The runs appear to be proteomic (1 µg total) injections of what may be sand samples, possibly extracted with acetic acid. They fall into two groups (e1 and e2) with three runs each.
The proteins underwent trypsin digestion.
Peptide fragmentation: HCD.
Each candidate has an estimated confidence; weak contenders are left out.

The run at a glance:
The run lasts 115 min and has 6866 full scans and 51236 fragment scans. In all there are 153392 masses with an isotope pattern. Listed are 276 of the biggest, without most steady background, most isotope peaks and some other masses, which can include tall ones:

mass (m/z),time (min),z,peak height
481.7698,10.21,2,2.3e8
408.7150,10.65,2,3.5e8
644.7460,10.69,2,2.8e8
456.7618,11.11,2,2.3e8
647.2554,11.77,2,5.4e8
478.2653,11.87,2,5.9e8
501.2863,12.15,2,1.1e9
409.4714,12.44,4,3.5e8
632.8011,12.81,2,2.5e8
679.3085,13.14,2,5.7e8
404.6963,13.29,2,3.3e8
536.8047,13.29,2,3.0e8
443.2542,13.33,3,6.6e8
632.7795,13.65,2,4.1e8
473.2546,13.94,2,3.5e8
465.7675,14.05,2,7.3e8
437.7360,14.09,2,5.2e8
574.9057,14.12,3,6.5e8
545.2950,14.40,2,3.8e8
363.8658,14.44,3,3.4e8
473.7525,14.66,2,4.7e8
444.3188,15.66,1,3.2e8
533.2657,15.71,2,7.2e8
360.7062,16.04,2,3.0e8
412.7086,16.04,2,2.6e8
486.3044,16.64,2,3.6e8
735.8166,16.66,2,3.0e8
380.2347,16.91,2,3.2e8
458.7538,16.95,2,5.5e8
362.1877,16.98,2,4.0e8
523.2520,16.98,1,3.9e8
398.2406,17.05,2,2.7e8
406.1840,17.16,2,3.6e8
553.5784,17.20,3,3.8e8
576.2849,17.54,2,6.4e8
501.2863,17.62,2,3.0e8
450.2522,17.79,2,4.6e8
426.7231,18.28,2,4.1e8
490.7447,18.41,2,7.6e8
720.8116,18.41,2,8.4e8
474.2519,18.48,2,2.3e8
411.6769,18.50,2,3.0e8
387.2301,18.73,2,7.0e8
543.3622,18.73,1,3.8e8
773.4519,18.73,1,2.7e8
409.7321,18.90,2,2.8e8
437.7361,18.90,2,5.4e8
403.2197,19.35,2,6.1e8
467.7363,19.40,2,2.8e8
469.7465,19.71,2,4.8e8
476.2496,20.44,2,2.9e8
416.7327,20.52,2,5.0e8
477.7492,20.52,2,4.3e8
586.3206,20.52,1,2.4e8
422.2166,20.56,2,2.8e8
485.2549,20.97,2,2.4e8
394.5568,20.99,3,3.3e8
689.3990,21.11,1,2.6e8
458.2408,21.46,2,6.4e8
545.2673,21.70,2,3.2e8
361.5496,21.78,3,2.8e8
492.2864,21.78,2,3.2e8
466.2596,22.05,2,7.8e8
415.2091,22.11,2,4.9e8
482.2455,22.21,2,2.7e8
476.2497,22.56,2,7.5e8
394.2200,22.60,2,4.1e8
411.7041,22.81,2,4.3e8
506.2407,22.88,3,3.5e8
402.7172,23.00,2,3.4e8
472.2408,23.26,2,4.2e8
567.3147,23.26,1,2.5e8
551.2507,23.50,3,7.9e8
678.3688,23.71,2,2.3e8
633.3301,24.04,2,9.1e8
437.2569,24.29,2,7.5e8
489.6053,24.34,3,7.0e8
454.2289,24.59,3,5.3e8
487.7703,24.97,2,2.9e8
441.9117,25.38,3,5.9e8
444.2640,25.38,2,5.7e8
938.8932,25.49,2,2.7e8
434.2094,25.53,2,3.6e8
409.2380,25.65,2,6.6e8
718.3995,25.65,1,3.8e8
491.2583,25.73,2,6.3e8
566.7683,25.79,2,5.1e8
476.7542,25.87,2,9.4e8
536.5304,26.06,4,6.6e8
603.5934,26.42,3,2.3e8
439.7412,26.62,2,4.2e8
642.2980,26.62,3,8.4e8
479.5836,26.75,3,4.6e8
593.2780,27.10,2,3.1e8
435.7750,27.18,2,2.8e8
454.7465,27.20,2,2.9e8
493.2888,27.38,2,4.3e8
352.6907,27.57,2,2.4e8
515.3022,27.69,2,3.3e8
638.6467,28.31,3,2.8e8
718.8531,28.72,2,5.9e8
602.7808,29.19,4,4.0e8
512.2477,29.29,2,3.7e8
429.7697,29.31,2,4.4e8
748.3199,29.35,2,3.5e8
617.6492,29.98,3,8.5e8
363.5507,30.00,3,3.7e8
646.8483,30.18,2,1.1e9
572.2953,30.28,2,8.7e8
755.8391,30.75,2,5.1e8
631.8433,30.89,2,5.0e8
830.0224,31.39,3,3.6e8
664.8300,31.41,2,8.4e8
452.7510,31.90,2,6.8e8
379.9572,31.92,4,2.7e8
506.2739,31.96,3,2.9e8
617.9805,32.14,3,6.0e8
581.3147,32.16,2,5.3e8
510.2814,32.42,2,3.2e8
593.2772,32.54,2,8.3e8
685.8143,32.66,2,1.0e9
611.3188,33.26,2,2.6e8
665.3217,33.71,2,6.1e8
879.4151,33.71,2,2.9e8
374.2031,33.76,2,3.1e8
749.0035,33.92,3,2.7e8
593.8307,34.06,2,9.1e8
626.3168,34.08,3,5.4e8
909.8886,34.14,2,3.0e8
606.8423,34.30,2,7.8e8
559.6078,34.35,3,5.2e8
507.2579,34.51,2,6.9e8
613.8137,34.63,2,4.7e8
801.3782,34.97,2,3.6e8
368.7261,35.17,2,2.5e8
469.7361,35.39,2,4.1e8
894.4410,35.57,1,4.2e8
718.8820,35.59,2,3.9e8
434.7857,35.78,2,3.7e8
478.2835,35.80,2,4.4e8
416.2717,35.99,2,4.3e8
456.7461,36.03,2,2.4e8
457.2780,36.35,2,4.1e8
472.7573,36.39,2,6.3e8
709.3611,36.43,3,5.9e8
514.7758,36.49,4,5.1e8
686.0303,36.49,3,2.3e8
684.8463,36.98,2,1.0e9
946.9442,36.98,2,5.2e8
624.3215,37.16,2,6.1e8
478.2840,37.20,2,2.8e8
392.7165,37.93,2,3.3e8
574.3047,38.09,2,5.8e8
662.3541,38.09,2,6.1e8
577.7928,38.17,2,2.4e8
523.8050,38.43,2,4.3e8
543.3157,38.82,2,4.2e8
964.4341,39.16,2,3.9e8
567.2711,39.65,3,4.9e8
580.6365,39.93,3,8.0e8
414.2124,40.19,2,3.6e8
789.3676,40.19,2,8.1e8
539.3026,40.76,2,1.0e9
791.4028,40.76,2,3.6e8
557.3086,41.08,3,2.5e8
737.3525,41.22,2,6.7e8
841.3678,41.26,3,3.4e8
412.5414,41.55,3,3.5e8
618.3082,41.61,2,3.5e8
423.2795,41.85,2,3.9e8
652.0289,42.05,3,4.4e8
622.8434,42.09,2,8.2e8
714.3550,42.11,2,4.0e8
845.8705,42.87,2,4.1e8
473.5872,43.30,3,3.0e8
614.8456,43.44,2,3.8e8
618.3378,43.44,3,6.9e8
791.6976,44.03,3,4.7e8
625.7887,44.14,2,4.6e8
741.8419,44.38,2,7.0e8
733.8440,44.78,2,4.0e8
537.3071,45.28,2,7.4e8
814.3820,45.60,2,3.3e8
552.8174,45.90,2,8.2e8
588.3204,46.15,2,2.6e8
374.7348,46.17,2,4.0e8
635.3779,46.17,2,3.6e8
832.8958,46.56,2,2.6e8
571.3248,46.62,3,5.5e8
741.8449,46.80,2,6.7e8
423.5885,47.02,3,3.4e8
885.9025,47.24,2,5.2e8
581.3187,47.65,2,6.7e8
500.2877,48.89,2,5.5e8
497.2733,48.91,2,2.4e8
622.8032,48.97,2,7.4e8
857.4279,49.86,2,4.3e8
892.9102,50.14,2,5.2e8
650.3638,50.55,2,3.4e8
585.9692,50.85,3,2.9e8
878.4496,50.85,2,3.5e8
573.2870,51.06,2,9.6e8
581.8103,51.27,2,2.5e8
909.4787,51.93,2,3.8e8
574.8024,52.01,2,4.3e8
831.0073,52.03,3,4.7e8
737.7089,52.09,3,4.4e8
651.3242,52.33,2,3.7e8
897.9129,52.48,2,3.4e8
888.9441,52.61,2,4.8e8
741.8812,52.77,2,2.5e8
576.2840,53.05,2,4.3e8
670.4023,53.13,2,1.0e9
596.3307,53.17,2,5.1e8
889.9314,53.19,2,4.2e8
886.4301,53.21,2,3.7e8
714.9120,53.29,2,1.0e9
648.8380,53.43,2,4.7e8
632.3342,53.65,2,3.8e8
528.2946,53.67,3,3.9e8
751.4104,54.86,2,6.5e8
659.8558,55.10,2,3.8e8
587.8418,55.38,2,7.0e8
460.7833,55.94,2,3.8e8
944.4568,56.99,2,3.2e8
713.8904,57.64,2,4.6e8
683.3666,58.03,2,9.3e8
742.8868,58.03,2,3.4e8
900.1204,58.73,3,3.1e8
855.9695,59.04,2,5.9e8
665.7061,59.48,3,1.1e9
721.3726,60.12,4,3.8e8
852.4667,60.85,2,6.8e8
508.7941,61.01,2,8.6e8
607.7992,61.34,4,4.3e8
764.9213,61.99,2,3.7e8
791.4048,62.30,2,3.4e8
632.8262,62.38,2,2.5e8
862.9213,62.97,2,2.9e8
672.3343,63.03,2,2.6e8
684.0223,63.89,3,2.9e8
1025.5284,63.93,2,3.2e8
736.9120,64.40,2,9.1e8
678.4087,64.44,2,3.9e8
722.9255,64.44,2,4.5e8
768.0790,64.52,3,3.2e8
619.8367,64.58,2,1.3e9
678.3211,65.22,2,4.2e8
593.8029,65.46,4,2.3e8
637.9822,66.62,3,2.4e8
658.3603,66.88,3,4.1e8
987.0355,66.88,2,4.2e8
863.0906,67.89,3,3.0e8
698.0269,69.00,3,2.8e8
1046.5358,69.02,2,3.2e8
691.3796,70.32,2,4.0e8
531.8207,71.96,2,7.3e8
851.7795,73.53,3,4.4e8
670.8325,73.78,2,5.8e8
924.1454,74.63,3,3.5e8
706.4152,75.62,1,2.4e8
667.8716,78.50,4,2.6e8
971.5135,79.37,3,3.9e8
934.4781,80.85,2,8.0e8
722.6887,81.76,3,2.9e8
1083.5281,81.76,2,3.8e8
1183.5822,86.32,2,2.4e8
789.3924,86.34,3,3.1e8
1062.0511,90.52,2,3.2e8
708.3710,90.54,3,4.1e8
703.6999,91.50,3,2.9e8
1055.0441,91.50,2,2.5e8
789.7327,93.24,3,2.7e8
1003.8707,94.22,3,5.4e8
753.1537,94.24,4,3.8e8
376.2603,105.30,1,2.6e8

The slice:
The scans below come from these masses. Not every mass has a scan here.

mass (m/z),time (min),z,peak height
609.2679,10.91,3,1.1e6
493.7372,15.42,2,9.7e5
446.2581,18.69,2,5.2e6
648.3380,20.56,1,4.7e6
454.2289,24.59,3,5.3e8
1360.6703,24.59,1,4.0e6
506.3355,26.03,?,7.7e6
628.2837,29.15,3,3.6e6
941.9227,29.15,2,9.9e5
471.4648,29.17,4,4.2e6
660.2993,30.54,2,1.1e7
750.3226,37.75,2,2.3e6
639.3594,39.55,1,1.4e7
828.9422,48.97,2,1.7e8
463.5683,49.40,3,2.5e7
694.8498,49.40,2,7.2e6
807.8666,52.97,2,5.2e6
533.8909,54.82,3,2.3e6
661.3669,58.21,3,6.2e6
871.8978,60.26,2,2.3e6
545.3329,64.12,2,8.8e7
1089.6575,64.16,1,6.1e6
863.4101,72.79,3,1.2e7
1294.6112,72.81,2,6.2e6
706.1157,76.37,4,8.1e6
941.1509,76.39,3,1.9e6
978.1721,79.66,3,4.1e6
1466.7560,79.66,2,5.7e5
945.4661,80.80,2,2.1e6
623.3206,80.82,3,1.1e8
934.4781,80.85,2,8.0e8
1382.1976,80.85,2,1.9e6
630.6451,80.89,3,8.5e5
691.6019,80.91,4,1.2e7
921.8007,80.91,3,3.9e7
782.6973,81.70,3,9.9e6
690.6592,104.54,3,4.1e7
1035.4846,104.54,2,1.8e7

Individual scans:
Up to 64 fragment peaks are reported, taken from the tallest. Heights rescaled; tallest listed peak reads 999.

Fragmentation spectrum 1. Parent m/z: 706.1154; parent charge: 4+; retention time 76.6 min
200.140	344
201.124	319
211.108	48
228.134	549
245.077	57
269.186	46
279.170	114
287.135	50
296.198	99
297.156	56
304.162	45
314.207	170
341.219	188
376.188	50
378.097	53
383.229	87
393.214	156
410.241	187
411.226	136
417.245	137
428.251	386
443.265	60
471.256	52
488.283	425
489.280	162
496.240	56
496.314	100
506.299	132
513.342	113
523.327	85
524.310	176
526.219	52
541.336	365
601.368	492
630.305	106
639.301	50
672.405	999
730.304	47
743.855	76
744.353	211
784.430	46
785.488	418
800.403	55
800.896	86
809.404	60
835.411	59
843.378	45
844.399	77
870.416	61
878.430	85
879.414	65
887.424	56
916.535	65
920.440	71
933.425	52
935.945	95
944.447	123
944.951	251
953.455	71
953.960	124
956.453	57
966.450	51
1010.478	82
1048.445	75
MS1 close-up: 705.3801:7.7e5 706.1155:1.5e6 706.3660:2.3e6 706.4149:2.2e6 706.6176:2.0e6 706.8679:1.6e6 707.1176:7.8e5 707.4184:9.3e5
Putative peptide: QVADEFGVHVHGIDLSSNMLAIALER
Assignment confidence: very likely
Fragment assignments:
* 200.140 = a(2)
* 201.124 = int. LS
* 211.108 = b(2)-NH3
* 228.134 = b(2)
* 245.077 = int. DE
* 287.135 = y(2)-NH3
* 304.162 = y(2)
* 417.245 = y(3)
* 471.256 = y(4)-NH3
* 488.283 = y(4)
* 526.219 = b(5)-NH3
* 601.368 = y(5)
* 672.405 = y(6)
* 730.304 = b(7)-NH3
* 743.855 = b(14)-H2O^2
* 744.353 = b(14)-NH3^2
* 785.488 = y(7)
* 800.403 = b(15)-H2O^2
* 800.896 = b(15)-NH3^2
* 809.404 = b(15)^2
* 887.424 = b(17)-H2O^2
* 916.535 = y(8)
* 944.447 = b(18)-H2O^2
* 944.951 = b(18)-NH3^2
* 953.455 = b(18)^2
* 953.960 = b(18)^2 M+1

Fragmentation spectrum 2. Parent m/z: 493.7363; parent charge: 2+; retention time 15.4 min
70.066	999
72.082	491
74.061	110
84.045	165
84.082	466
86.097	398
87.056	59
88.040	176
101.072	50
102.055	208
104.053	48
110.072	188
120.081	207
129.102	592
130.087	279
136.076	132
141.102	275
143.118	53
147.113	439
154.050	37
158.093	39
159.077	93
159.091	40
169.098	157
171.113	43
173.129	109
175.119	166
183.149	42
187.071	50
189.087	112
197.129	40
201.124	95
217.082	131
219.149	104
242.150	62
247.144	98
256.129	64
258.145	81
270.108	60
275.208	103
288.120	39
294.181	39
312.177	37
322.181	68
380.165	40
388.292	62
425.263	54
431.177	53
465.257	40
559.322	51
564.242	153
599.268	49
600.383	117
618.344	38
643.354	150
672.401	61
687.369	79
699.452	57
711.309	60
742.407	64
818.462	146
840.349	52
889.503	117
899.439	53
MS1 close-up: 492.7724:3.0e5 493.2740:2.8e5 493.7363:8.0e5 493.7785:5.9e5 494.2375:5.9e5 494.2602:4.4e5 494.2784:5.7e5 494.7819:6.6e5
Putative peptide: REYDFEK
Assignment confidence: toss-up
Fragment assignments:
* 84.045 = E-H2O immonium
* 84.082 = K-NH3 immonium
* 88.040 = D immonium
* 102.055 = E immonium
* 120.081 = F immonium
* 129.102 = y(1)-H2O
* 130.087 = y(1)-NH3
* 136.076 = Y immonium
* 147.113 = y(1)
* 258.145 = y(2)-H2O
* 564.242 = b(4)
* 711.309 = b(5)
* 840.349 = b(6)

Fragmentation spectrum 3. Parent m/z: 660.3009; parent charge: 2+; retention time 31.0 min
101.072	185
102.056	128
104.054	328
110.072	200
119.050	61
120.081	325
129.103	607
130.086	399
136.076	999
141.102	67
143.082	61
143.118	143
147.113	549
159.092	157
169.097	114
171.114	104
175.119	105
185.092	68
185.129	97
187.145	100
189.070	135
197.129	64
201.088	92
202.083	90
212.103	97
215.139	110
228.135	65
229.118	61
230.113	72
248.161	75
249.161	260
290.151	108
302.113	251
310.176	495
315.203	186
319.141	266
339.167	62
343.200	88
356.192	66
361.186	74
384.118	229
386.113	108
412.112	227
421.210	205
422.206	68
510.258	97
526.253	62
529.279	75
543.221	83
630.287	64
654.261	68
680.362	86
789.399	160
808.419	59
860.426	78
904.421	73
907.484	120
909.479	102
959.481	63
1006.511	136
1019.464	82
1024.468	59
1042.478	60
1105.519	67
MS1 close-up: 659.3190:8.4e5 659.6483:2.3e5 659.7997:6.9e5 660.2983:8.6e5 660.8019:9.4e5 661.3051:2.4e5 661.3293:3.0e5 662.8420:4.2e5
Putative peptide: not identified

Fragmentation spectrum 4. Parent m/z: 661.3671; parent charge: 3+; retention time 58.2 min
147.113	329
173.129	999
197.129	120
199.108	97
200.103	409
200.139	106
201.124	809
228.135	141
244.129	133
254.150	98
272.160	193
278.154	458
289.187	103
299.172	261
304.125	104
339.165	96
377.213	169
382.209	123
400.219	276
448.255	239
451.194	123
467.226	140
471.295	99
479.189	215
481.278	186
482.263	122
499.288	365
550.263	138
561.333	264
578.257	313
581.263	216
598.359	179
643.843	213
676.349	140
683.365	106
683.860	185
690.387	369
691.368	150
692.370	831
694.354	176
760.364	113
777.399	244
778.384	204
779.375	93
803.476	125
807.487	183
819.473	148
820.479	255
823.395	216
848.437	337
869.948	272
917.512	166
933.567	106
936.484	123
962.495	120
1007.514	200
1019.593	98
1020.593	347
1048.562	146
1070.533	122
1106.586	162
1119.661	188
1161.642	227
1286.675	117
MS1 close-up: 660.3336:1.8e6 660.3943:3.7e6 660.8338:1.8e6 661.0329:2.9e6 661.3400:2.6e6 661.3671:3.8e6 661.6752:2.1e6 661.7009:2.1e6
Putative peptide: SLAQVVPPGSQNIEIAVMK as its M+1 isotope
Assignment confidence: near certain
Fragment assignments:
* 147.113 = y(1)
* 173.129 = a(2)
* 197.129 = int. VP
* 200.103 = int. AQ
* 200.139 = int. QV-CO
* 201.124 = b(2)
* 228.135 = int. QV
* 254.150 = b(3)-H2O
* 272.160 = b(3)
* 278.154 = y(2)
* 299.172 = int. AQV
* 339.165 = int. PPGS
* 382.209 = b(4)-H2O
* 400.219 = b(4)
* 448.255 = y(4)
* 467.226 = int. PPGSQ
* 471.295 = a(5)
* 481.278 = b(5)-H2O
* 482.263 = b(5)-NH3
* 499.288 = b(5)
* 598.359 = b(6)
* 643.843 = y(12)^2
* 683.365 = y(13)-H2O^2
* 683.860 = y(13)-NH3^2
* 690.387 = y(6)
* 692.370 = y(13)^2
* 803.476 = y(7)
* 917.512 = y(8)
* 1286.675 = y(12)

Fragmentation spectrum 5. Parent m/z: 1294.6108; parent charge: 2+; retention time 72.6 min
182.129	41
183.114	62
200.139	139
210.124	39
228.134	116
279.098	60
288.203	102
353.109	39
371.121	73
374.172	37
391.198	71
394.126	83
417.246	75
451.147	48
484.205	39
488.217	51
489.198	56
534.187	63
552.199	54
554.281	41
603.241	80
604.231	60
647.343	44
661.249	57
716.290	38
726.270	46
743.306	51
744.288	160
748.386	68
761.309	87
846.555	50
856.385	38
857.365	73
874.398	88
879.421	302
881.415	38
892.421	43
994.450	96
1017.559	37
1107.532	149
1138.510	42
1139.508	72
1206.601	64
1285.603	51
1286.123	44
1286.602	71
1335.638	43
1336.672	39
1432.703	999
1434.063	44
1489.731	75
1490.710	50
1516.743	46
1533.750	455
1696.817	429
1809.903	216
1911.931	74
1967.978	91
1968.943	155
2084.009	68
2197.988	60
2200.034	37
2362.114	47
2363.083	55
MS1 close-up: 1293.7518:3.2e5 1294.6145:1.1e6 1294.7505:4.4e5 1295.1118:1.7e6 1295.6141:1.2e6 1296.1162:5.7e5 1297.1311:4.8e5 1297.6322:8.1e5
Putative peptide: QVYDDGTLYTPEVLDMTTEELR
Assignment confidence: near certain
Fragment assignments:
* 200.139 = a(2)
* 210.124 = b(2)-H2O
* 228.134 = b(2)
* 279.098 = int. YD
* 288.203 = y(2)
* 374.172 = b(3)-NH3
* 391.198 = b(3)
* 394.126 = int. YDD
* 417.246 = y(3)
* 451.147 = int. YDDG
* 488.217 = b(4)-H2O
* 489.198 = b(4)-NH3
* 554.281 = int. PEVLD
* 603.241 = b(5)-H2O
* 604.231 = b(5)-NH3
* 647.343 = y(5)
* 661.249 = b(6)-NH3
* 748.386 = y(6)
* 761.309 = b(7)-H2O
* 874.398 = b(8)-H2O
* 879.421 = y(7)
* 892.421 = b(8)
* 994.450 = y(8)
* 1107.532 = y(9)
* 1138.510 = b(10)-H2O
* 1139.508 = b(10)-NH3
* 1206.601 = y(10)
* 1285.603 = precursor-H2O^2
* 1335.638 = y(11)
* 1432.703 = y(12)
* 1516.743 = y(13)-NH3
* 1533.750 = y(13)
* 1696.817 = y(14)
* 1809.903 = y(15)
* 1967.978 = y(17)
* 2197.988 = y(19)

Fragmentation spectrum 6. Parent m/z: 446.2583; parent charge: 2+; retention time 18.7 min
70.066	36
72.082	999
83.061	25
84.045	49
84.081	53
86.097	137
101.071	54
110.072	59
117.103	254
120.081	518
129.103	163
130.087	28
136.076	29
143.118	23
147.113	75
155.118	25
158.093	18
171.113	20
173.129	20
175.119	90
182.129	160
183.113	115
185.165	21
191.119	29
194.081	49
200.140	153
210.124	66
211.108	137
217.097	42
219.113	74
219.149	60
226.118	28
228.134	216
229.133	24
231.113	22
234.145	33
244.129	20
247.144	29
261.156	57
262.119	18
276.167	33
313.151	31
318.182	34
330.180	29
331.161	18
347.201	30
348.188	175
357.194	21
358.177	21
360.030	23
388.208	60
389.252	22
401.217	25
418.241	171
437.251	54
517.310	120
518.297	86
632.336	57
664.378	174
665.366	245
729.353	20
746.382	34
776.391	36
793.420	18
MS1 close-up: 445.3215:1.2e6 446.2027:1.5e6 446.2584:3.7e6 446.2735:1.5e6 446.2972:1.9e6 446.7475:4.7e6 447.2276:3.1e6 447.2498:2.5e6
Putative peptide: QVFVATAR
Assignment confidence: near certain
Fragment assignments:
* 72.082 = V immonium
* 84.045 = Q-NH3 immonium
* 101.071 = a(1)
* 120.081 = F immonium
* 143.118 = int. VA-CO
* 158.093 = y(1)-NH3
* 171.113 = int. VA
* 175.119 = y(1)
* 200.140 = a(2)
* 210.124 = b(2)-H2O
* 211.108 = b(2)-NH3
* 219.149 = int. VF-CO
* 226.118 = int. ATA-H2O
* 228.134 = b(2)
* 229.133 = y(2)-NH3
* 244.129 = int. ATA
* 247.144 = int. VF
* 318.182 = int. FVA
* 330.180 = y(3)-NH3
* 347.201 = y(3)
* 357.194 = b(3)-H2O
* 358.177 = b(3)-NH3
* 401.217 = y(4)-NH3
* 418.241 = y(4)
* 437.251 = precursor-H2O^2
* 517.310 = y(5)
* 664.378 = y(6)
Likely also present: VQFAVSNK, 2+, precursor 446.75. Ions: y(1) 147.113, y(2) 261.156, y(3) 348.188, y(5) 518.297, b(6) 632.336, y(6) 665.366, b(7) 746.382, y(7) 793.420

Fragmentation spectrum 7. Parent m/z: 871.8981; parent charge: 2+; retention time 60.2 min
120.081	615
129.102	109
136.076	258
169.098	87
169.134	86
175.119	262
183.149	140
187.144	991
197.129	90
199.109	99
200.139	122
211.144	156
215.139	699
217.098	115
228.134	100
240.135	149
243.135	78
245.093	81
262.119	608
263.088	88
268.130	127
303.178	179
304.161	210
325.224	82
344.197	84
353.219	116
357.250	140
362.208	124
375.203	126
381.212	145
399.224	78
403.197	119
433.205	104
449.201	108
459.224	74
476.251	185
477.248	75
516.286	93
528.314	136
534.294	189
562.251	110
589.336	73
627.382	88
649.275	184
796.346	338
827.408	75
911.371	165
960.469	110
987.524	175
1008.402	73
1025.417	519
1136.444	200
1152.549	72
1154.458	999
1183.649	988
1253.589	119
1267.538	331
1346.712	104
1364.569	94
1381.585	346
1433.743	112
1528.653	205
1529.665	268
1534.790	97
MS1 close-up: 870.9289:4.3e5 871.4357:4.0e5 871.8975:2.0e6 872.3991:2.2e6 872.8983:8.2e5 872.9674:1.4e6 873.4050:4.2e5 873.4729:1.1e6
Putative peptide: TLFNIENDFSEEER
Assignment confidence: near certain
Fragment assignments:
* 120.081 = F immonium
* 175.119 = y(1)
* 187.144 = a(2)
* 197.129 = b(2)-H2O
* 200.139 = int. NI-CO
* 215.139 = b(2)
* 228.134 = int. NI
* 243.135 = int. IE
* 262.119 = int. FN
* 304.161 = y(2)
* 344.197 = b(3)-H2O
* 362.208 = b(3)
* 375.203 = int. LFN
* 433.205 = y(3)
* 459.224 = b(4)-NH3
* 476.251 = b(4)
* 562.251 = y(4)
* 589.336 = b(5)
* 649.275 = y(5)
* 796.346 = y(6)
* 911.371 = y(7)
* 1025.417 = y(8)
* 1136.444 = y(9)-H2O
* 1154.458 = y(9)
* 1267.538 = y(10)
* 1364.569 = y(11)-NH3
* 1381.585 = y(11)
* 1528.653 = y(12)
* 1529.665 = y(12) M+1

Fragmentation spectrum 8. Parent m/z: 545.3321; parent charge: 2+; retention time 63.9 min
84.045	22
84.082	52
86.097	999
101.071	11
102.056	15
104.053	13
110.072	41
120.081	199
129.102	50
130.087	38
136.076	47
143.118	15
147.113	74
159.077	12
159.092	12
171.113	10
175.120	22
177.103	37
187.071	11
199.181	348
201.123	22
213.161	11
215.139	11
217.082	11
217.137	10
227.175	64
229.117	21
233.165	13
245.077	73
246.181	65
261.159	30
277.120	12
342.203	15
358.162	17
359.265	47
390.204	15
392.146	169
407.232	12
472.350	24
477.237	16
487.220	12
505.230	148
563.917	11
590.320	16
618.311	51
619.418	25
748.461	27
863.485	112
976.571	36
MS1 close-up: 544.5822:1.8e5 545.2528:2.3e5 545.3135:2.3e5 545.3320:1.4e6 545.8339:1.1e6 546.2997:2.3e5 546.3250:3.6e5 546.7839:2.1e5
Putative peptide: LLDEFLIVK
Assignment confidence: near certain
Fragment assignments:
* 84.045 = E-H2O immonium
* 84.082 = K-NH3 immonium
* 86.097 = L/I immonium
* 102.056 = E immonium
* 120.081 = F immonium
* 129.102 = y(1)-H2O
* 130.087 = y(1)-NH3
* 147.113 = y(1)
* 199.181 = a(2)
* 201.123 = int. LD-CO
* 213.161 = int. IV
* 217.082 = int. DE-CO
* 227.175 = b(2)
* 229.117 = int. LD
* 233.165 = int. FL-CO
* 245.077 = int. DE
* 246.181 = y(2)
* 261.159 = int. FL
* 277.120 = int. EF
* 342.203 = b(3)
* 358.162 = int. LDE
* 359.265 = y(3)
* 390.204 = int. EFL
* 392.146 = int. DEF
* 472.350 = y(4)
* 505.230 = int. LDEF
* 590.320 = a(5)
* 618.311 = b(5)
* 619.418 = y(5)
* 748.461 = y(6)
* 863.485 = y(7)
* 976.571 = y(8)

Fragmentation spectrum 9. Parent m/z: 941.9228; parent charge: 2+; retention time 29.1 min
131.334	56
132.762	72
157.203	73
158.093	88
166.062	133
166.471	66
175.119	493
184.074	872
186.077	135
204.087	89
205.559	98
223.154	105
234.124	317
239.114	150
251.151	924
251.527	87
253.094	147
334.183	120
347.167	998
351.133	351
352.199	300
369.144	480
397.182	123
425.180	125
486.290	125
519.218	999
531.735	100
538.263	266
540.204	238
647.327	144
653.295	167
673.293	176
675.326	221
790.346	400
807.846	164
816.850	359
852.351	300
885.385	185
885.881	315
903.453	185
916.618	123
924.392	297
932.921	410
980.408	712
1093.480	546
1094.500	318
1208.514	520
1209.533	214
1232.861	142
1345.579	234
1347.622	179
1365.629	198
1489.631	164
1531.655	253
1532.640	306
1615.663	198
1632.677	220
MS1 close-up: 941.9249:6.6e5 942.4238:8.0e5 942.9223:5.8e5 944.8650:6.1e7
Putative peptide: LHTGEHDLGAAFDGDGDR
Assignment confidence: near certain
Fragment assignments:
* 158.093 = y(1)-NH3
* 175.119 = y(1)
* 223.154 = a(2)
* 239.114 = int. HT
* 251.151 = b(2)
* 253.094 = int. HD
* 347.167 = y(3)
* 352.199 = b(3)
* 425.180 = int. HTGE
* 519.218 = y(5)
* 538.263 = b(5)
* 647.327 = a(6)
* 673.293 = y(13)^2
* 675.326 = b(6)
* 790.346 = b(7)
* 807.846 = y(16)-H2O^2
* 816.850 = y(16)^2
* 852.351 = y(8)
* 885.385 = y(17)^2
* 885.881 = y(17)^2 M+1
* 932.921 = precursor-H2O^2
* 980.408 = y(10)
* 1208.514 = y(12)
* 1345.579 = y(13)
* 1531.655 = y(15)
* 1615.663 = y(16)-NH3
* 1632.677 = y(16)

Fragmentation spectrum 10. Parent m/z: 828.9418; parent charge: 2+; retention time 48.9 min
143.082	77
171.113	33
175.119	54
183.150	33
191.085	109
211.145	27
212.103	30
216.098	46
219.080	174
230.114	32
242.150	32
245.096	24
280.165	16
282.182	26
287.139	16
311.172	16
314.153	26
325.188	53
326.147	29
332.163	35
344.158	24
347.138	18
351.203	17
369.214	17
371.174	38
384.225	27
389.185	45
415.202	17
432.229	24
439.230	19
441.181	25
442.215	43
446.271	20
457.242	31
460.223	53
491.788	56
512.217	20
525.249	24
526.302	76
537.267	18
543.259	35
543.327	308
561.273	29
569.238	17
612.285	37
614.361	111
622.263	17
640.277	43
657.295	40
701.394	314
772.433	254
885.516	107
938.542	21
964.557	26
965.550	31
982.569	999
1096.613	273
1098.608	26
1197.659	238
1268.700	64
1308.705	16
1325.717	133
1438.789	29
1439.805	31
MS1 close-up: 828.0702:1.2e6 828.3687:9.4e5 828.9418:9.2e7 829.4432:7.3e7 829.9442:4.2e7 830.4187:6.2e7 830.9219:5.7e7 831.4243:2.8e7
Putative peptide: SMLGATNPLASAPGTIR
Assignment confidence: near certain
Fragment assignments:
* 171.113 = int. LG
* 175.119 = y(1)
* 183.150 = int. PL-CO
* 191.085 = a(2)
* 211.145 = int. PL
* 212.103 = int. NP
* 216.098 = int. TN
* 219.080 = b(2)
* 230.114 = int. GAT
* 242.150 = int. LGA
* 282.182 = int. PLA
* 314.153 = b(3)-H2O
* 325.188 = int. NPL
* 332.163 = b(3)
* 344.158 = int. GATN
* 369.214 = int. PLAS
* 371.174 = b(4)-H2O
* 389.185 = b(4)
* 432.229 = a(5)
* 442.215 = b(5)-H2O
* 446.271 = y(4)
* 460.223 = b(5)
* 491.788 = y(10)^2
* 526.302 = y(5)-NH3
* 543.259 = b(6)-H2O
* 543.327 = y(5)
* 561.273 = b(6)
* 614.361 = y(6)
* 701.394 = y(7)
* 772.433 = y(8)
* 885.516 = y(9)
* 964.557 = y(10)-H2O
* 965.550 = y(10)-NH3
* 982.569 = y(10)
* 1096.613 = y(11)
* 1197.659 = y(12)
* 1268.700 = y(13)
* 1325.717 = y(14)

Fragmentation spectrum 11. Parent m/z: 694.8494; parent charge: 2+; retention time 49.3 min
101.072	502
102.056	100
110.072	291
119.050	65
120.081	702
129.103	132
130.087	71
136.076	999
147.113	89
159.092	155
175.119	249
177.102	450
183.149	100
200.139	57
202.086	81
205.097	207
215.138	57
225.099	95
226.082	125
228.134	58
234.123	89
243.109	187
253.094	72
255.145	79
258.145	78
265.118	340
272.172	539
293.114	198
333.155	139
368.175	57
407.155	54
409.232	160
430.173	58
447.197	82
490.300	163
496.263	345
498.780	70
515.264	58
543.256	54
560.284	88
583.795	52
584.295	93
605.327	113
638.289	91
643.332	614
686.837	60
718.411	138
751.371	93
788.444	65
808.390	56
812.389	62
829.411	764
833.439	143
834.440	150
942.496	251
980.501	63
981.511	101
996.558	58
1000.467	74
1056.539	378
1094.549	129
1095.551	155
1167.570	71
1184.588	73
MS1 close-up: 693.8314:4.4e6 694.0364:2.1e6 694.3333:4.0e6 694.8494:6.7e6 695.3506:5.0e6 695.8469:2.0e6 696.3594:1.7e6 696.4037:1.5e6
Putative peptide: GFQNLWFSHPR
Assignment confidence: near certain
Fragment assignments:
* 101.072 = Q immonium
* 110.072 = H immonium
* 120.081 = F immonium
* 159.092 = W immonium
* 175.119 = y(1)
* 177.102 = a(2)
* 200.139 = int. NL-CO
* 205.097 = b(2)
* 225.099 = int. SH
* 228.134 = int. NL
* 243.109 = int. QN
* 255.145 = y(2)-NH3
* 272.172 = y(2)
* 333.155 = b(3)
* 409.232 = y(3)
* 430.173 = b(4)-NH3
* 447.197 = b(4)
* 496.263 = y(4)
* 543.256 = b(5)-NH3
* 560.284 = b(5)
* 583.795 = y(9)-H2O^2
* 584.295 = y(9)-NH3^2
* 643.332 = y(5)
* 812.389 = y(6)-NH3
* 829.411 = y(6)
* 942.496 = y(7)
* 1056.539 = y(8)
* 1167.570 = y(9)-NH3
* 1184.588 = y(9)

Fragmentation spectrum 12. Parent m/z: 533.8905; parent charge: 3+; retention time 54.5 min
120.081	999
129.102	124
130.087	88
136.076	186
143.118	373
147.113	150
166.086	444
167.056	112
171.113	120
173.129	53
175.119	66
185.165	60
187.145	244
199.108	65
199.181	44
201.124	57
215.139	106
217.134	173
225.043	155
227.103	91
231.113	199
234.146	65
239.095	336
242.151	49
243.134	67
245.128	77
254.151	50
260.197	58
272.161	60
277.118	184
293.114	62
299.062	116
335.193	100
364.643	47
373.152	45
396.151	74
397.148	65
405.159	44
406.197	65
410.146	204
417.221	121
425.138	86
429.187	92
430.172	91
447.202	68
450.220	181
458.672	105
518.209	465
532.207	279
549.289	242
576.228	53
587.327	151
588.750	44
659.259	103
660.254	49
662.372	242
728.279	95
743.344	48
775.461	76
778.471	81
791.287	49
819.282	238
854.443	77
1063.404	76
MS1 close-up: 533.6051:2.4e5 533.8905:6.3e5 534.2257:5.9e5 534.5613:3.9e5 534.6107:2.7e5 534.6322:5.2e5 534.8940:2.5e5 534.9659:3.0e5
Putative peptide: DGDHPHC(+57.02)PFLEEF
Assignment confidence: near certain
Fragment assignments:
* 120.081 = F immonium
* 166.086 = y(1)
* 277.118 = y(2)-H2O
* 397.148 = a(4)
* 405.159 = int. C(+57.02)PF
* 410.146 = b(7)^2
* 425.138 = b(4)
* 458.672 = b(8)^2
* 532.207 = b(9)^2
* 588.750 = b(10)^2
* 659.259 = b(6)
* 791.287 = a(7)
* 819.282 = b(7)
* 1063.404 = b(9)
Likely also present: GITLQANELLVDTSK, 3+, precursor 534.63. Ions: y(1) 147.113, b(2) 171.113, y(2) 234.146, b(3) 272.161, y(3) 335.193, y(4) 450.220, y(5) 549.289, y(6) 662.372, y(7) 775.461

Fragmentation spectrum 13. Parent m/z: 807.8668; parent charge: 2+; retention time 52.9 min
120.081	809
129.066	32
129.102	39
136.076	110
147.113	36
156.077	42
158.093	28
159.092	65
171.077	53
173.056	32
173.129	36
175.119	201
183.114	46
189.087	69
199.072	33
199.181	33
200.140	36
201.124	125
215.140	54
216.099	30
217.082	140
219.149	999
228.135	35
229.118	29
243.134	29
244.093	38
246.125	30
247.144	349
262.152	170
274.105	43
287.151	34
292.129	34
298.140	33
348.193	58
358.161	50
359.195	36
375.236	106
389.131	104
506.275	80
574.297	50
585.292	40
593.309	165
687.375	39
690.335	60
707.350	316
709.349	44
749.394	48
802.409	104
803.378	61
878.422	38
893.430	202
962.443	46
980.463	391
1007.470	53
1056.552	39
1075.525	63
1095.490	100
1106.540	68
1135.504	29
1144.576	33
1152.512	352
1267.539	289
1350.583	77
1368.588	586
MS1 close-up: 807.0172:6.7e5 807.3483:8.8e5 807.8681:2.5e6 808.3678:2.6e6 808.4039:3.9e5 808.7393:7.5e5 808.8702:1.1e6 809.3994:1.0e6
Putative peptide: FVTDGDSWNSMISR
Assignment confidence: near certain
Fragment assignments:
* 120.081 = F immonium
* 158.093 = y(1)-NH3
* 159.092 = W immonium
* 173.056 = int. DG
* 173.129 = int. VT-CO
* 175.119 = y(1)
* 183.114 = int. VT-H2O
* 189.087 = int. TD-CO
* 199.072 = int. TD-H2O
* 201.124 = int. VT
* 217.082 = int. TD
* 219.149 = a(2)
* 247.144 = b(2)
* 262.152 = y(2)
* 274.105 = int. TDG
* 348.193 = b(3)
* 375.236 = y(3)
* 389.131 = int. TDGD
* 506.275 = y(4)
* 593.309 = y(5)
* 707.350 = y(6)
* 893.430 = y(7)
* 980.463 = y(8)
* 1095.490 = y(9)
* 1152.512 = y(10)
* 1267.539 = y(11)
* 1350.583 = y(12)-H2O
* 1368.588 = y(12)

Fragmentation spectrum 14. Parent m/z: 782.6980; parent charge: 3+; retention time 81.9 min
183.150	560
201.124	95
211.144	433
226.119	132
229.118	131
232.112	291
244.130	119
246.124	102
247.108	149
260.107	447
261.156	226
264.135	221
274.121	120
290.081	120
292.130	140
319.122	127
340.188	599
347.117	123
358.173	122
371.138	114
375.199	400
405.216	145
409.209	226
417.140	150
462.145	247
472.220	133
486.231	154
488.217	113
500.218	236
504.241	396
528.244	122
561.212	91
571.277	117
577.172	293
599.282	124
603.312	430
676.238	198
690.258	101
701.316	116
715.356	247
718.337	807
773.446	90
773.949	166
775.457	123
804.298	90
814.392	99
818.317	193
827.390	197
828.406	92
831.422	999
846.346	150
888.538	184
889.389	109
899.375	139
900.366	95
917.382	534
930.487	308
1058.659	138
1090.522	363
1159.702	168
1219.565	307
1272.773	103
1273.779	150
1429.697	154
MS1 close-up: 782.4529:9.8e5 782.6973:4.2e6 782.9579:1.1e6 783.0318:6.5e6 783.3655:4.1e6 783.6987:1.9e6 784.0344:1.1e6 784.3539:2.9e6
Putative peptide: VC(+57.02)WDDIGAPLEC(+57.02)VLDVENNK
Assignment confidence: near certain
Fragment assignments:
* 183.150 = int. PL-CO
* 201.124 = int. DI-CO
* 211.144 = int. PL
* 226.119 = int. GAP
* 229.118 = int. DI
* 232.112 = a(2)
* 244.130 = y(2)-NH3
* 260.107 = b(2)
* 261.156 = y(2)
* 290.081 = int. EC(+57.02)
* 319.122 = int. C(+57.02)W-CO
* 340.188 = int. PLE
* 347.117 = int. C(+57.02)W
* 358.173 = y(3)-NH3
* 375.199 = y(3)
* 417.140 = int. WDD
* 462.145 = int. C(+57.02)WD
* 486.231 = y(4)-H2O
* 488.217 = int. C(+57.02)VLD
* 500.218 = int. PLEC(+57.02)
* 504.241 = y(4)
* 561.212 = b(4)
* 577.172 = int. C(+57.02)WDD
* 599.282 = int. PLEC(+57.02)V
* 603.312 = y(5)
* 676.238 = b(5)
* 701.316 = y(6)-NH3
* 715.356 = y(12)^2
* 718.337 = y(6)
* 814.392 = y(7)-NH3
* 831.422 = y(7)
* 846.346 = b(7)
* 889.389 = a(8)
* 899.375 = b(8)-H2O
* 917.382 = b(8)
* 930.487 = y(8)
* 1090.522 = y(9)
* 1219.565 = y(10)
* 1429.697 = y(12)

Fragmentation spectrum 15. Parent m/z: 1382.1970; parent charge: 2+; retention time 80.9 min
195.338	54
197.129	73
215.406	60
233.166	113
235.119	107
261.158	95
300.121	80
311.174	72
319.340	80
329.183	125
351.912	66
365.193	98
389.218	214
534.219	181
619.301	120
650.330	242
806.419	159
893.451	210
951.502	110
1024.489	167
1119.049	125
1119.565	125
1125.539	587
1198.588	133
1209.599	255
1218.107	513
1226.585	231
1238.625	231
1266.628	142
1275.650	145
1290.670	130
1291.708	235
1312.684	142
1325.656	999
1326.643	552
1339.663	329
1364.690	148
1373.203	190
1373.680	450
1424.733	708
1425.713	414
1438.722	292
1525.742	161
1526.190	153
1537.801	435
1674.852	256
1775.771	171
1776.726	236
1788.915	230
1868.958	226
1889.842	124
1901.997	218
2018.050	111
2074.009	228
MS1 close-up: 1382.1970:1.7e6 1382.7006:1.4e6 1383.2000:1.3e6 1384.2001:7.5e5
Putative peptide: LTNPTYGDLNHLVSLTMSGVTTC(+57.02)LR
Assignment confidence: near certain
Fragment assignments:
* 197.129 = b(2)-H2O
* 311.174 = b(3)-H2O
* 329.183 = b(3)
* 365.193 = int. LNH
* 534.219 = int. PTYGD
* 650.330 = y(5)
* 806.419 = y(7)
* 893.451 = y(8)
* 951.502 = y(17)^2
* 1024.489 = y(9)
* 1119.049 = y(20)^2
* 1125.539 = y(10)
* 1198.588 = a(11)
* 1209.599 = y(22)-NH3^2
* 1218.107 = y(22)^2
* 1226.585 = b(11)
* 1238.625 = y(11)
* 1266.628 = y(23)-NH3^2
* 1325.656 = y(12)
* 1339.663 = b(12)
* 1373.203 = precursor-H2O^2
* 1373.680 = precursor-NH3^2
* 1424.733 = y(13)
* 1438.722 = b(13)
* 1537.801 = y(14)
* 1674.852 = y(15)
* 1788.915 = y(16)
* 1901.997 = y(17)

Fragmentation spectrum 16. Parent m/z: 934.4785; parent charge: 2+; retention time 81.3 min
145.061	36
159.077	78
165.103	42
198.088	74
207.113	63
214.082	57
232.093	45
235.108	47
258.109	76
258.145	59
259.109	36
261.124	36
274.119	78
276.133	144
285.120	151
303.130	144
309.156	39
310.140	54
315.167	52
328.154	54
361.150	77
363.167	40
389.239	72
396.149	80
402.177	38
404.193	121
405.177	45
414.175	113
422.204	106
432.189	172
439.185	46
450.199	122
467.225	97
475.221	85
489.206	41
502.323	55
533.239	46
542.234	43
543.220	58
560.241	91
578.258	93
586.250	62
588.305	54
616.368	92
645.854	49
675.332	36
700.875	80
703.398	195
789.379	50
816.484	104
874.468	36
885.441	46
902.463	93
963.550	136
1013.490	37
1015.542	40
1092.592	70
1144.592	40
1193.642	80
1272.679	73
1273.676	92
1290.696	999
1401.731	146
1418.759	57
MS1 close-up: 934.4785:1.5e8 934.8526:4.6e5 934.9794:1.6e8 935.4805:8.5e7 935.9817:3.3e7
Putative peptide: ASGSFQPTEFLSNLLEK
Assignment confidence: near certain
Fragment assignments:
* 145.061 = int. SG
* 159.077 = b(2)
* 198.088 = b(3)-H2O
* 207.113 = int. SF-CO
* 214.082 = int. SGS-H2O
* 232.093 = int. SGS
* 235.108 = int. SF
* 258.145 = y(2)-H2O
* 276.133 = int. FQ
* 285.120 = b(4)-H2O
* 303.130 = b(4)
* 315.167 = int. LSN
* 363.167 = int. SFQ
* 389.239 = y(3)
* 422.204 = a(5)
* 432.189 = b(5)-H2O
* 450.199 = b(5)
* 475.221 = int. PTEF
* 502.323 = y(4)
* 560.241 = b(6)-H2O
* 578.258 = b(6)
* 588.305 = int. PTEFL
* 616.368 = y(5)
* 645.854 = y(11)^2
* 675.332 = int. PTEFLS
* 700.875 = y(12)-H2O^2
* 703.398 = y(6)
* 816.484 = y(7)
* 963.550 = y(8)
* 1092.592 = y(9)
* 1193.642 = y(10)
* 1272.679 = y(11)-H2O
* 1273.676 = y(11)-NH3
* 1290.696 = y(11)
* 1401.731 = y(12)-NH3
* 1418.759 = y(12)

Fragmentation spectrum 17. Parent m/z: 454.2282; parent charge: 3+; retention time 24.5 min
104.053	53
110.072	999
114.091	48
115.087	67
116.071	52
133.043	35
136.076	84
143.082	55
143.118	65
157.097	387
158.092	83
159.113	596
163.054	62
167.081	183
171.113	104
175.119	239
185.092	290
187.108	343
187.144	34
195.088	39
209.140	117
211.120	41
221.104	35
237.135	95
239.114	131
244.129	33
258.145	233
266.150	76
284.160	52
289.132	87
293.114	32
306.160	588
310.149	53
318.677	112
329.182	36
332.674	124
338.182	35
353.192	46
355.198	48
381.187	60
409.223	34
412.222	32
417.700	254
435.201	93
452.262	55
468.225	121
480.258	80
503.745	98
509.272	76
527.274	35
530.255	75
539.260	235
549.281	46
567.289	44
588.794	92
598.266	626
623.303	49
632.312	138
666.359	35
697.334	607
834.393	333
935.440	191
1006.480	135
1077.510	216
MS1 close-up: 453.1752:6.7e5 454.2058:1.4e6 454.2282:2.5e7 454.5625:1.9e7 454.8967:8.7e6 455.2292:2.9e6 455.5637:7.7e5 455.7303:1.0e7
Putative peptide: PSVAATHVYEMR
Assignment confidence: very likely
Fragment assignments:
* 104.053 = M immonium
* 110.072 = H immonium
* 115.087 = int. AA-CO
* 136.076 = Y immonium
* 143.082 = int. AA
* 143.118 = int. VA-CO
* 157.097 = a(2)
* 158.092 = y(1)-NH3
* 159.113 = int. SV-CO
* 167.081 = b(2)-H2O
* 171.113 = int. VA
* 175.119 = y(1)
* 185.092 = b(2)
* 187.108 = int. SV
* 209.140 = int. HV-CO
* 211.120 = int. TH-CO
* 221.104 = int. TH-H2O
* 237.135 = int. HV
* 239.114 = int. TH
* 244.129 = int. AAT
* 258.145 = int. SVA
* 266.150 = b(3)-H2O
* 284.160 = b(3)
* 289.132 = y(2)-NH3
* 293.114 = int. YE
* 306.160 = y(2)
* 310.149 = int. ATH
* 329.182 = int. SVAA
* 332.674 = b(7)^2
* 338.182 = int. THV
* 355.198 = b(4)
* 381.187 = int. AATH
* 409.223 = int. ATHV
* 417.700 = y(6)^2
* 435.201 = y(3)
* 468.225 = y(7)^2
* 503.745 = y(8)^2
* 509.272 = b(6)-H2O
* 530.255 = y(9)-H2O^2
* 539.260 = y(9)^2
* 588.794 = y(10)^2
* 598.266 = y(4)
* 623.303 = y(11)-H2O^2
* 632.312 = y(11)^2
* 697.334 = y(5)
* 834.393 = y(6)
* 935.440 = y(7)
* 1006.480 = y(8)
* 1077.510 = y(9)

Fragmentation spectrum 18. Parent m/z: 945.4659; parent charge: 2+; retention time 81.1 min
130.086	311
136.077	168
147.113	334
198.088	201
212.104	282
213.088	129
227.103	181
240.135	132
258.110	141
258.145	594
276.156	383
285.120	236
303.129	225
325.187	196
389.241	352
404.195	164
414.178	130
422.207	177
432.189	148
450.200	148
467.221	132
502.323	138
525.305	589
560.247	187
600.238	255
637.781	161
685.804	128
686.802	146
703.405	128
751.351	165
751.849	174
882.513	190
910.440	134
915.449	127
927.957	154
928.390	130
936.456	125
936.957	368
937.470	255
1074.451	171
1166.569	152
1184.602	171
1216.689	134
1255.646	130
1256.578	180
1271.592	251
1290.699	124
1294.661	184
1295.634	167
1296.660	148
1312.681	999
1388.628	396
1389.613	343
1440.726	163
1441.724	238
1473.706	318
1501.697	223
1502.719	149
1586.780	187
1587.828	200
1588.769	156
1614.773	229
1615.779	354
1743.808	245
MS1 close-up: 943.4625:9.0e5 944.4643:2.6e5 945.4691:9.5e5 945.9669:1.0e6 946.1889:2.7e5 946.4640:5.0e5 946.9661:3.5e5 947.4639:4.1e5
Relative to scan 16, this peptide measures about 21.97 Da heavier. Shared peaks include that scan's b(4), b(5), y(3), y(4) and y(6). Shifted by that mass: that scan's y(11) to 1312.681, y(12) to 1440.726.
Putative peptide: ASGSFQPTEFLSNLLEK with a sodium ion in place of a proton (+21.982 Da); the site is not settled
Assignment confidence: very likely
Fragment assignments:
* 130.086 = y(1)-NH3
* 147.113 = y(1)
* 198.088 = b(3)-H2O
* 258.145 = y(2)-H2O
* 276.156 = y(2)
* 285.120 = b(4)-H2O
* 303.129 = b(4)
* 389.241 = y(3)
* 422.207 = a(5)
* 432.189 = b(5)-H2O
* 450.200 = b(5)
* 502.323 = y(4)
* 560.247 = b(6)-H2O
* 703.405 = y(6)
* 936.456 = precursor-H2O^2
* 936.957 = precursor-NH3^2
* 1074.451 = b(10)
* 1256.578 = b(12)-H2O
* 1294.661 = y(11)-H2O
* 1295.634 = y(11)-NH3
* 1312.681 = y(11)
* 1388.628 = b(13)
* 1440.726 = y(12)
* 1441.724 = y(12) M+1
* 1473.706 = a(14)
* 1501.697 = b(14)
* 1586.780 = a(15)
* 1587.828 = y(13)
* 1614.773 = b(15)
* 1615.779 = b(15) M+1
* 1743.808 = b(16)

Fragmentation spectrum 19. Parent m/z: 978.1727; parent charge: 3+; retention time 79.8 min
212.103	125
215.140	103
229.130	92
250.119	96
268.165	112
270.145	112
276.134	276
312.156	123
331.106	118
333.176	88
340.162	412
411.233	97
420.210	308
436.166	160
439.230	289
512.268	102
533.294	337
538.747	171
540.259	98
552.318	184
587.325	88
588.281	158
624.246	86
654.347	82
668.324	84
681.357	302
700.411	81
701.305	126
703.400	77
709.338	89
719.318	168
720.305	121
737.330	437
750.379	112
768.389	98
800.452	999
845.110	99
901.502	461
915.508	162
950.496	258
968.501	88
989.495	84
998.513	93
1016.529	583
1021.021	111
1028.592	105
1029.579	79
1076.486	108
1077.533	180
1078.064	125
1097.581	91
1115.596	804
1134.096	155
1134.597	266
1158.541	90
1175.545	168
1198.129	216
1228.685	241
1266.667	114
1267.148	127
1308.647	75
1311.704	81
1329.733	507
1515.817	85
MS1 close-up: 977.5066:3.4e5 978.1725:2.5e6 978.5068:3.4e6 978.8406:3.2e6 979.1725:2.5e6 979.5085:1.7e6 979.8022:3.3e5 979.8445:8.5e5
Putative peptide: FQC(+57.02)STLPNQVLESVTIVDTPGILSGEK
Assignment confidence: near certain
Fragment assignments:
* 212.103 = int. PN
* 215.140 = int. TL
* 268.165 = int. PGI
* 276.134 = b(2)
* 333.176 = y(3)
* 340.162 = int. PNQ
* 420.210 = y(4)
* 436.166 = b(3)
* 439.230 = int. PNQV
* 533.294 = y(5)
* 552.318 = int. PNQVL
* 624.246 = b(5)
* 681.357 = int. PNQVLE
* 703.400 = y(7)
* 709.338 = a(6)
* 719.318 = b(6)-H2O
* 720.305 = b(6)-NH3
* 737.330 = b(6)
* 800.452 = y(8)
* 901.502 = y(9)
* 998.513 = y(10)-H2O
* 1016.529 = y(10)
* 1076.486 = b(9)
* 1097.581 = y(11)-H2O
* 1115.596 = y(11)
* 1175.545 = b(10)
* 1228.685 = y(12)
* 1329.733 = y(13)
* 1515.817 = y(15)
Likely also present: M(+15.99)SALHQIIYTQPEWSVLSQIGNQLR, 3+, precursor 976.84. Ions: y(5) 587.325, y(6) 700.411, y(8) 915.508, y(9) 1028.592

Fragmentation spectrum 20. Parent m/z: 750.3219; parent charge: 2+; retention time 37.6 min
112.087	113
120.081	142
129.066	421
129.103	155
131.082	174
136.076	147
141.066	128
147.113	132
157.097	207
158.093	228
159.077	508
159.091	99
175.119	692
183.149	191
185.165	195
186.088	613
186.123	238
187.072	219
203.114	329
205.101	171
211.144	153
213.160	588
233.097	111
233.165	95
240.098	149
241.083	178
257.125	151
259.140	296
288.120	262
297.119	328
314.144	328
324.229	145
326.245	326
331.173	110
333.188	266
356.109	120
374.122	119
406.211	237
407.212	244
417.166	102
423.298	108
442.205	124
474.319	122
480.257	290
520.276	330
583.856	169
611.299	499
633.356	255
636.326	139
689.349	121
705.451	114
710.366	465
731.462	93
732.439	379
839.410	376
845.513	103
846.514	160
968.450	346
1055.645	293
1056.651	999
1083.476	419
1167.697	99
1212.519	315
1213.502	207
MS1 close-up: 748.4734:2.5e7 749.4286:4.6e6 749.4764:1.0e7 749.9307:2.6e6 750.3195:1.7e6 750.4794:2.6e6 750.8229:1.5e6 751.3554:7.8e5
Putative peptide: TGEEDEEVMFSAR
Assignment confidence: near certain
Fragment assignments:
* 112.087 = R-NH3 immonium
* 120.081 = F immonium
* 131.082 = a(2)
* 141.066 = b(2)-H2O
* 158.093 = y(1)-NH3
* 159.077 = b(2)
* 175.119 = y(1)
* 288.120 = b(3)
* 333.188 = y(3)
* 356.109 = int. EED-H2O
* 374.122 = int. EED
* 417.166 = b(4)
* 480.257 = y(4)
* 611.299 = y(5)
* 710.366 = y(6)
* 839.410 = y(7)
* 968.450 = y(8)
* 1083.476 = y(9)
* 1212.519 = y(10)

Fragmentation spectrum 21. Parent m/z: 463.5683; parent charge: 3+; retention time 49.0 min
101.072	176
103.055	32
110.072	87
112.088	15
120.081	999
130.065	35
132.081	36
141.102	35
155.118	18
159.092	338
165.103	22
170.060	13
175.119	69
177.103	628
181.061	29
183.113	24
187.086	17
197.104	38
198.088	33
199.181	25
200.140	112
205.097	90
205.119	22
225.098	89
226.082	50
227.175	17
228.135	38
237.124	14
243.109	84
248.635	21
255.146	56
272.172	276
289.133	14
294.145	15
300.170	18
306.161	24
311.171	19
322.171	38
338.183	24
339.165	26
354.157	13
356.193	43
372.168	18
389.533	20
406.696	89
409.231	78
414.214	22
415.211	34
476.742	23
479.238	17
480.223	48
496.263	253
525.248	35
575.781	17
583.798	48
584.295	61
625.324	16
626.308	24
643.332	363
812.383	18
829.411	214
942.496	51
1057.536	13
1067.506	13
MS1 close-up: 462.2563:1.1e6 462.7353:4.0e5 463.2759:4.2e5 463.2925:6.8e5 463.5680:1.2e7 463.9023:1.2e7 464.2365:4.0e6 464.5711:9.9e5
The same neutral mass as scan 11, in a different charge state and at about the same time. The peaks in common include scan 11's b(2), y(1), y(2), y(3), y(4), y(5), y(6) and y(7).
Putative peptide: GFQNLWFSHPR
Assignment confidence: near certain
Fragment assignments:
* 101.072 = Q immonium
* 110.072 = H immonium
* 112.088 = R-NH3 immonium
* 120.081 = F immonium
* 159.092 = W immonium
* 175.119 = y(1)
* 177.103 = a(2)
* 187.086 = b(2)-H2O
* 197.104 = int. SH-CO
* 200.140 = int. NL-CO
* 205.097 = b(2)
* 205.119 = y(3)^2
* 225.098 = int. SH
* 228.135 = int. NL
* 243.109 = int. QN
* 248.635 = y(4)^2
* 255.146 = y(2)-NH3
* 272.172 = y(2)
* 300.170 = int. LW
* 322.171 = y(5)^2
* 354.157 = int. FSH-H2O
* 356.193 = int. QNL
* 372.168 = int. FSH
* 406.696 = y(6)-NH3^2
* 409.231 = y(3)
* 414.214 = int. NLW
* 415.211 = y(6)^2
* 479.238 = y(4)-NH3
* 496.263 = y(4)
* 583.798 = y(9)-H2O^2
* 584.295 = y(9)-NH3^2
* 625.324 = y(5)-H2O
* 626.308 = y(5)-NH3
* 643.332 = y(5)
* 812.383 = y(6)-NH3
* 829.411 = y(6)
* 942.496 = y(7)

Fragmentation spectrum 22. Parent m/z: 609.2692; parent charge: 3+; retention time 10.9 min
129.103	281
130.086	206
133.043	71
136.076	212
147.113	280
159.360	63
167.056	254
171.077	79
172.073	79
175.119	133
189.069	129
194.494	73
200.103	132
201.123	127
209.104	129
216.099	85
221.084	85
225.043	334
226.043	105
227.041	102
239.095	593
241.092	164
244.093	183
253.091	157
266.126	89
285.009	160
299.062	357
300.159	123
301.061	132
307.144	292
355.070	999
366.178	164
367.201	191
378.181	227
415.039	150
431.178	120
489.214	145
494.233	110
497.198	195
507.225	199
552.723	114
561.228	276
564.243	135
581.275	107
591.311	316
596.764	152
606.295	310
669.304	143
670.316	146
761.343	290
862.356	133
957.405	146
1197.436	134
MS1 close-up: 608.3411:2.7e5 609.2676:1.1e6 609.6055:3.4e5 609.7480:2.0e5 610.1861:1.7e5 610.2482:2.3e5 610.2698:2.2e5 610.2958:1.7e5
Putative peptide: MGNEHATHDQVVEAC(+57.02)K
Assignment confidence: near certain
Fragment assignments:
* 129.103 = y(1)-H2O
* 130.086 = y(1)-NH3
* 133.043 = C(cam) immonium
* 147.113 = y(1)
* 189.069 = b(2)
* 300.159 = int. VEA
* 307.144 = y(2)
* 378.181 = y(3)
* 489.214 = y(4)-H2O
* 497.198 = b(9)^2
* 507.225 = y(4)
* 561.228 = b(10)^2
* 606.295 = y(5)

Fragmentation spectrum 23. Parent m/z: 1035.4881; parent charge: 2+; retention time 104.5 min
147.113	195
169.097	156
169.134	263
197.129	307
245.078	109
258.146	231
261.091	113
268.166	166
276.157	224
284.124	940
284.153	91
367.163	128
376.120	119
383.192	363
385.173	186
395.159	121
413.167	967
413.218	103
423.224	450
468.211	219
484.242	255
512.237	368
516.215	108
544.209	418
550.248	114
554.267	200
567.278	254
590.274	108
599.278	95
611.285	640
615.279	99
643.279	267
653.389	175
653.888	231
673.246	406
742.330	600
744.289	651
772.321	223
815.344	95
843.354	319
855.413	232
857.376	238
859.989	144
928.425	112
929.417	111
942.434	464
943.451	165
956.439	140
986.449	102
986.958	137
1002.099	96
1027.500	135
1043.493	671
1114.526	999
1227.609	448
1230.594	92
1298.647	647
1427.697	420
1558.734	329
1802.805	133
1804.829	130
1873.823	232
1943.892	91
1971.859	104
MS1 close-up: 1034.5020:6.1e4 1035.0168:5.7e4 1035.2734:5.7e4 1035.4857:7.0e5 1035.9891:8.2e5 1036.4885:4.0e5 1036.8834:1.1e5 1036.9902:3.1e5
Putative peptide: VPADEMEALATSLMGMFEK
Assignment confidence: near certain
Fragment assignments:
* 147.113 = y(1)
* 169.097 = int. PA
* 169.134 = a(2)
* 197.129 = b(2)
* 245.078 = int. DE
* 258.146 = y(2)-H2O
* 261.091 = int. EM
* 268.166 = b(3)
* 276.157 = y(2)
* 284.124 = int. PAD
* 376.120 = int. DEM
* 383.192 = b(4)
* 413.167 = int. PADE
* 423.224 = y(3)
* 484.242 = a(5)
* 512.237 = b(5)
* 544.209 = int. PADEM
* 554.267 = y(4)
* 611.285 = y(5)
* 615.279 = a(6)
* 643.279 = b(6)
* 742.330 = y(6)
* 772.321 = b(7)
* 843.354 = b(8)
* 855.413 = y(7)
* 928.425 = y(17)-H2O^2
* 942.434 = y(8)
* 956.439 = b(9)
* 1043.493 = y(9)
* 1114.526 = y(10)
* 1227.609 = y(11)
* 1298.647 = y(12)
* 1427.697 = y(13)
* 1558.734 = y(14)
* 1802.805 = y(16)
* 1873.823 = y(17)

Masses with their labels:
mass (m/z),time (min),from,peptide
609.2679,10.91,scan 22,MGNEHATHDQVVEAC(+57.02)K
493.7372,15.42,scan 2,REYDFEK (only a guess)
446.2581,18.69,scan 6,QVFVATAR
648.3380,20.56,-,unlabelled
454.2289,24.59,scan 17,PSVAATHVYEMR
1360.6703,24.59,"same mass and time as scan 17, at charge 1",PSVAATHVYEMR
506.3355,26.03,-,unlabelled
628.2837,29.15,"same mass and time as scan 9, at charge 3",LHTGEHDLGAAFDGDGDR
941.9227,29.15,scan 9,LHTGEHDLGAAFDGDGDR
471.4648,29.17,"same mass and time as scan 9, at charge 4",LHTGEHDLGAAFDGDGDR
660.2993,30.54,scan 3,unlabelled
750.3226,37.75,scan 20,TGEEDEEVMFSAR
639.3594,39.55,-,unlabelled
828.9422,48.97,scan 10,SMLGATNPLASAPGTIR
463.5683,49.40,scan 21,GFQNLWFSHPR
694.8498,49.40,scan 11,GFQNLWFSHPR
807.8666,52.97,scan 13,FVTDGDSWNSMISR
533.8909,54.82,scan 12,DGDHPHC(+57.02)PFLEEF
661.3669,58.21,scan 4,SLAQVVPPGSQNIEIAVMK as its M+1 isotope
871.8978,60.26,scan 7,TLFNIENDFSEEER
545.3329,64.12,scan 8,LLDEFLIVK
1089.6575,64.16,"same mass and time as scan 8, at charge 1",LLDEFLIVK
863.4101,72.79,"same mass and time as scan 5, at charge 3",QVYDDGTLYTPEVLDMTTEELR
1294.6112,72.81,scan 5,QVYDDGTLYTPEVLDMTTEELR
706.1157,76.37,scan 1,QVADEFGVHVHGIDLSSNMLAIALER
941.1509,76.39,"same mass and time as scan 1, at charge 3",QVADEFGVHVHGIDLSSNMLAIALER
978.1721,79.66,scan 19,FQC(+57.02)STLPNQVLESVTIVDTPGILSGEK
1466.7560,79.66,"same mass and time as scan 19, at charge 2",FQC(+57.02)STLPNQVLESVTIVDTPGILSGEK
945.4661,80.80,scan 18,ASGSFQPTEFLSNLLEK with a sodium ion in place of a proton (+21.982 Da) (unlocalised)
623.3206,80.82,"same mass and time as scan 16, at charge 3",ASGSFQPTEFLSNLLEK
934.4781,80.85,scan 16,ASGSFQPTEFLSNLLEK
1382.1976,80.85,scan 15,LTNPTYGDLNHLVSLTMSGVTTC(+57.02)LR
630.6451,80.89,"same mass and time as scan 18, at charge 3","ASGSFQPTEFLSNLLEK plus a sodium ion in place of a proton (+21.982 Da), site not determined"
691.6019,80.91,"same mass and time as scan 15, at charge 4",LTNPTYGDLNHLVSLTMSGVTTC(+57.02)LR
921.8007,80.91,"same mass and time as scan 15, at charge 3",LTNPTYGDLNHLVSLTMSGVTTC(+57.02)LR
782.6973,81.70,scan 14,VC(+57.02)WDDIGAPLEC(+57.02)VLDVENNK
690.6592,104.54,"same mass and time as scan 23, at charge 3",VPADEMEALATSLMGMFEK
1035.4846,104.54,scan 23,VPADEMEALATSLMGMFEK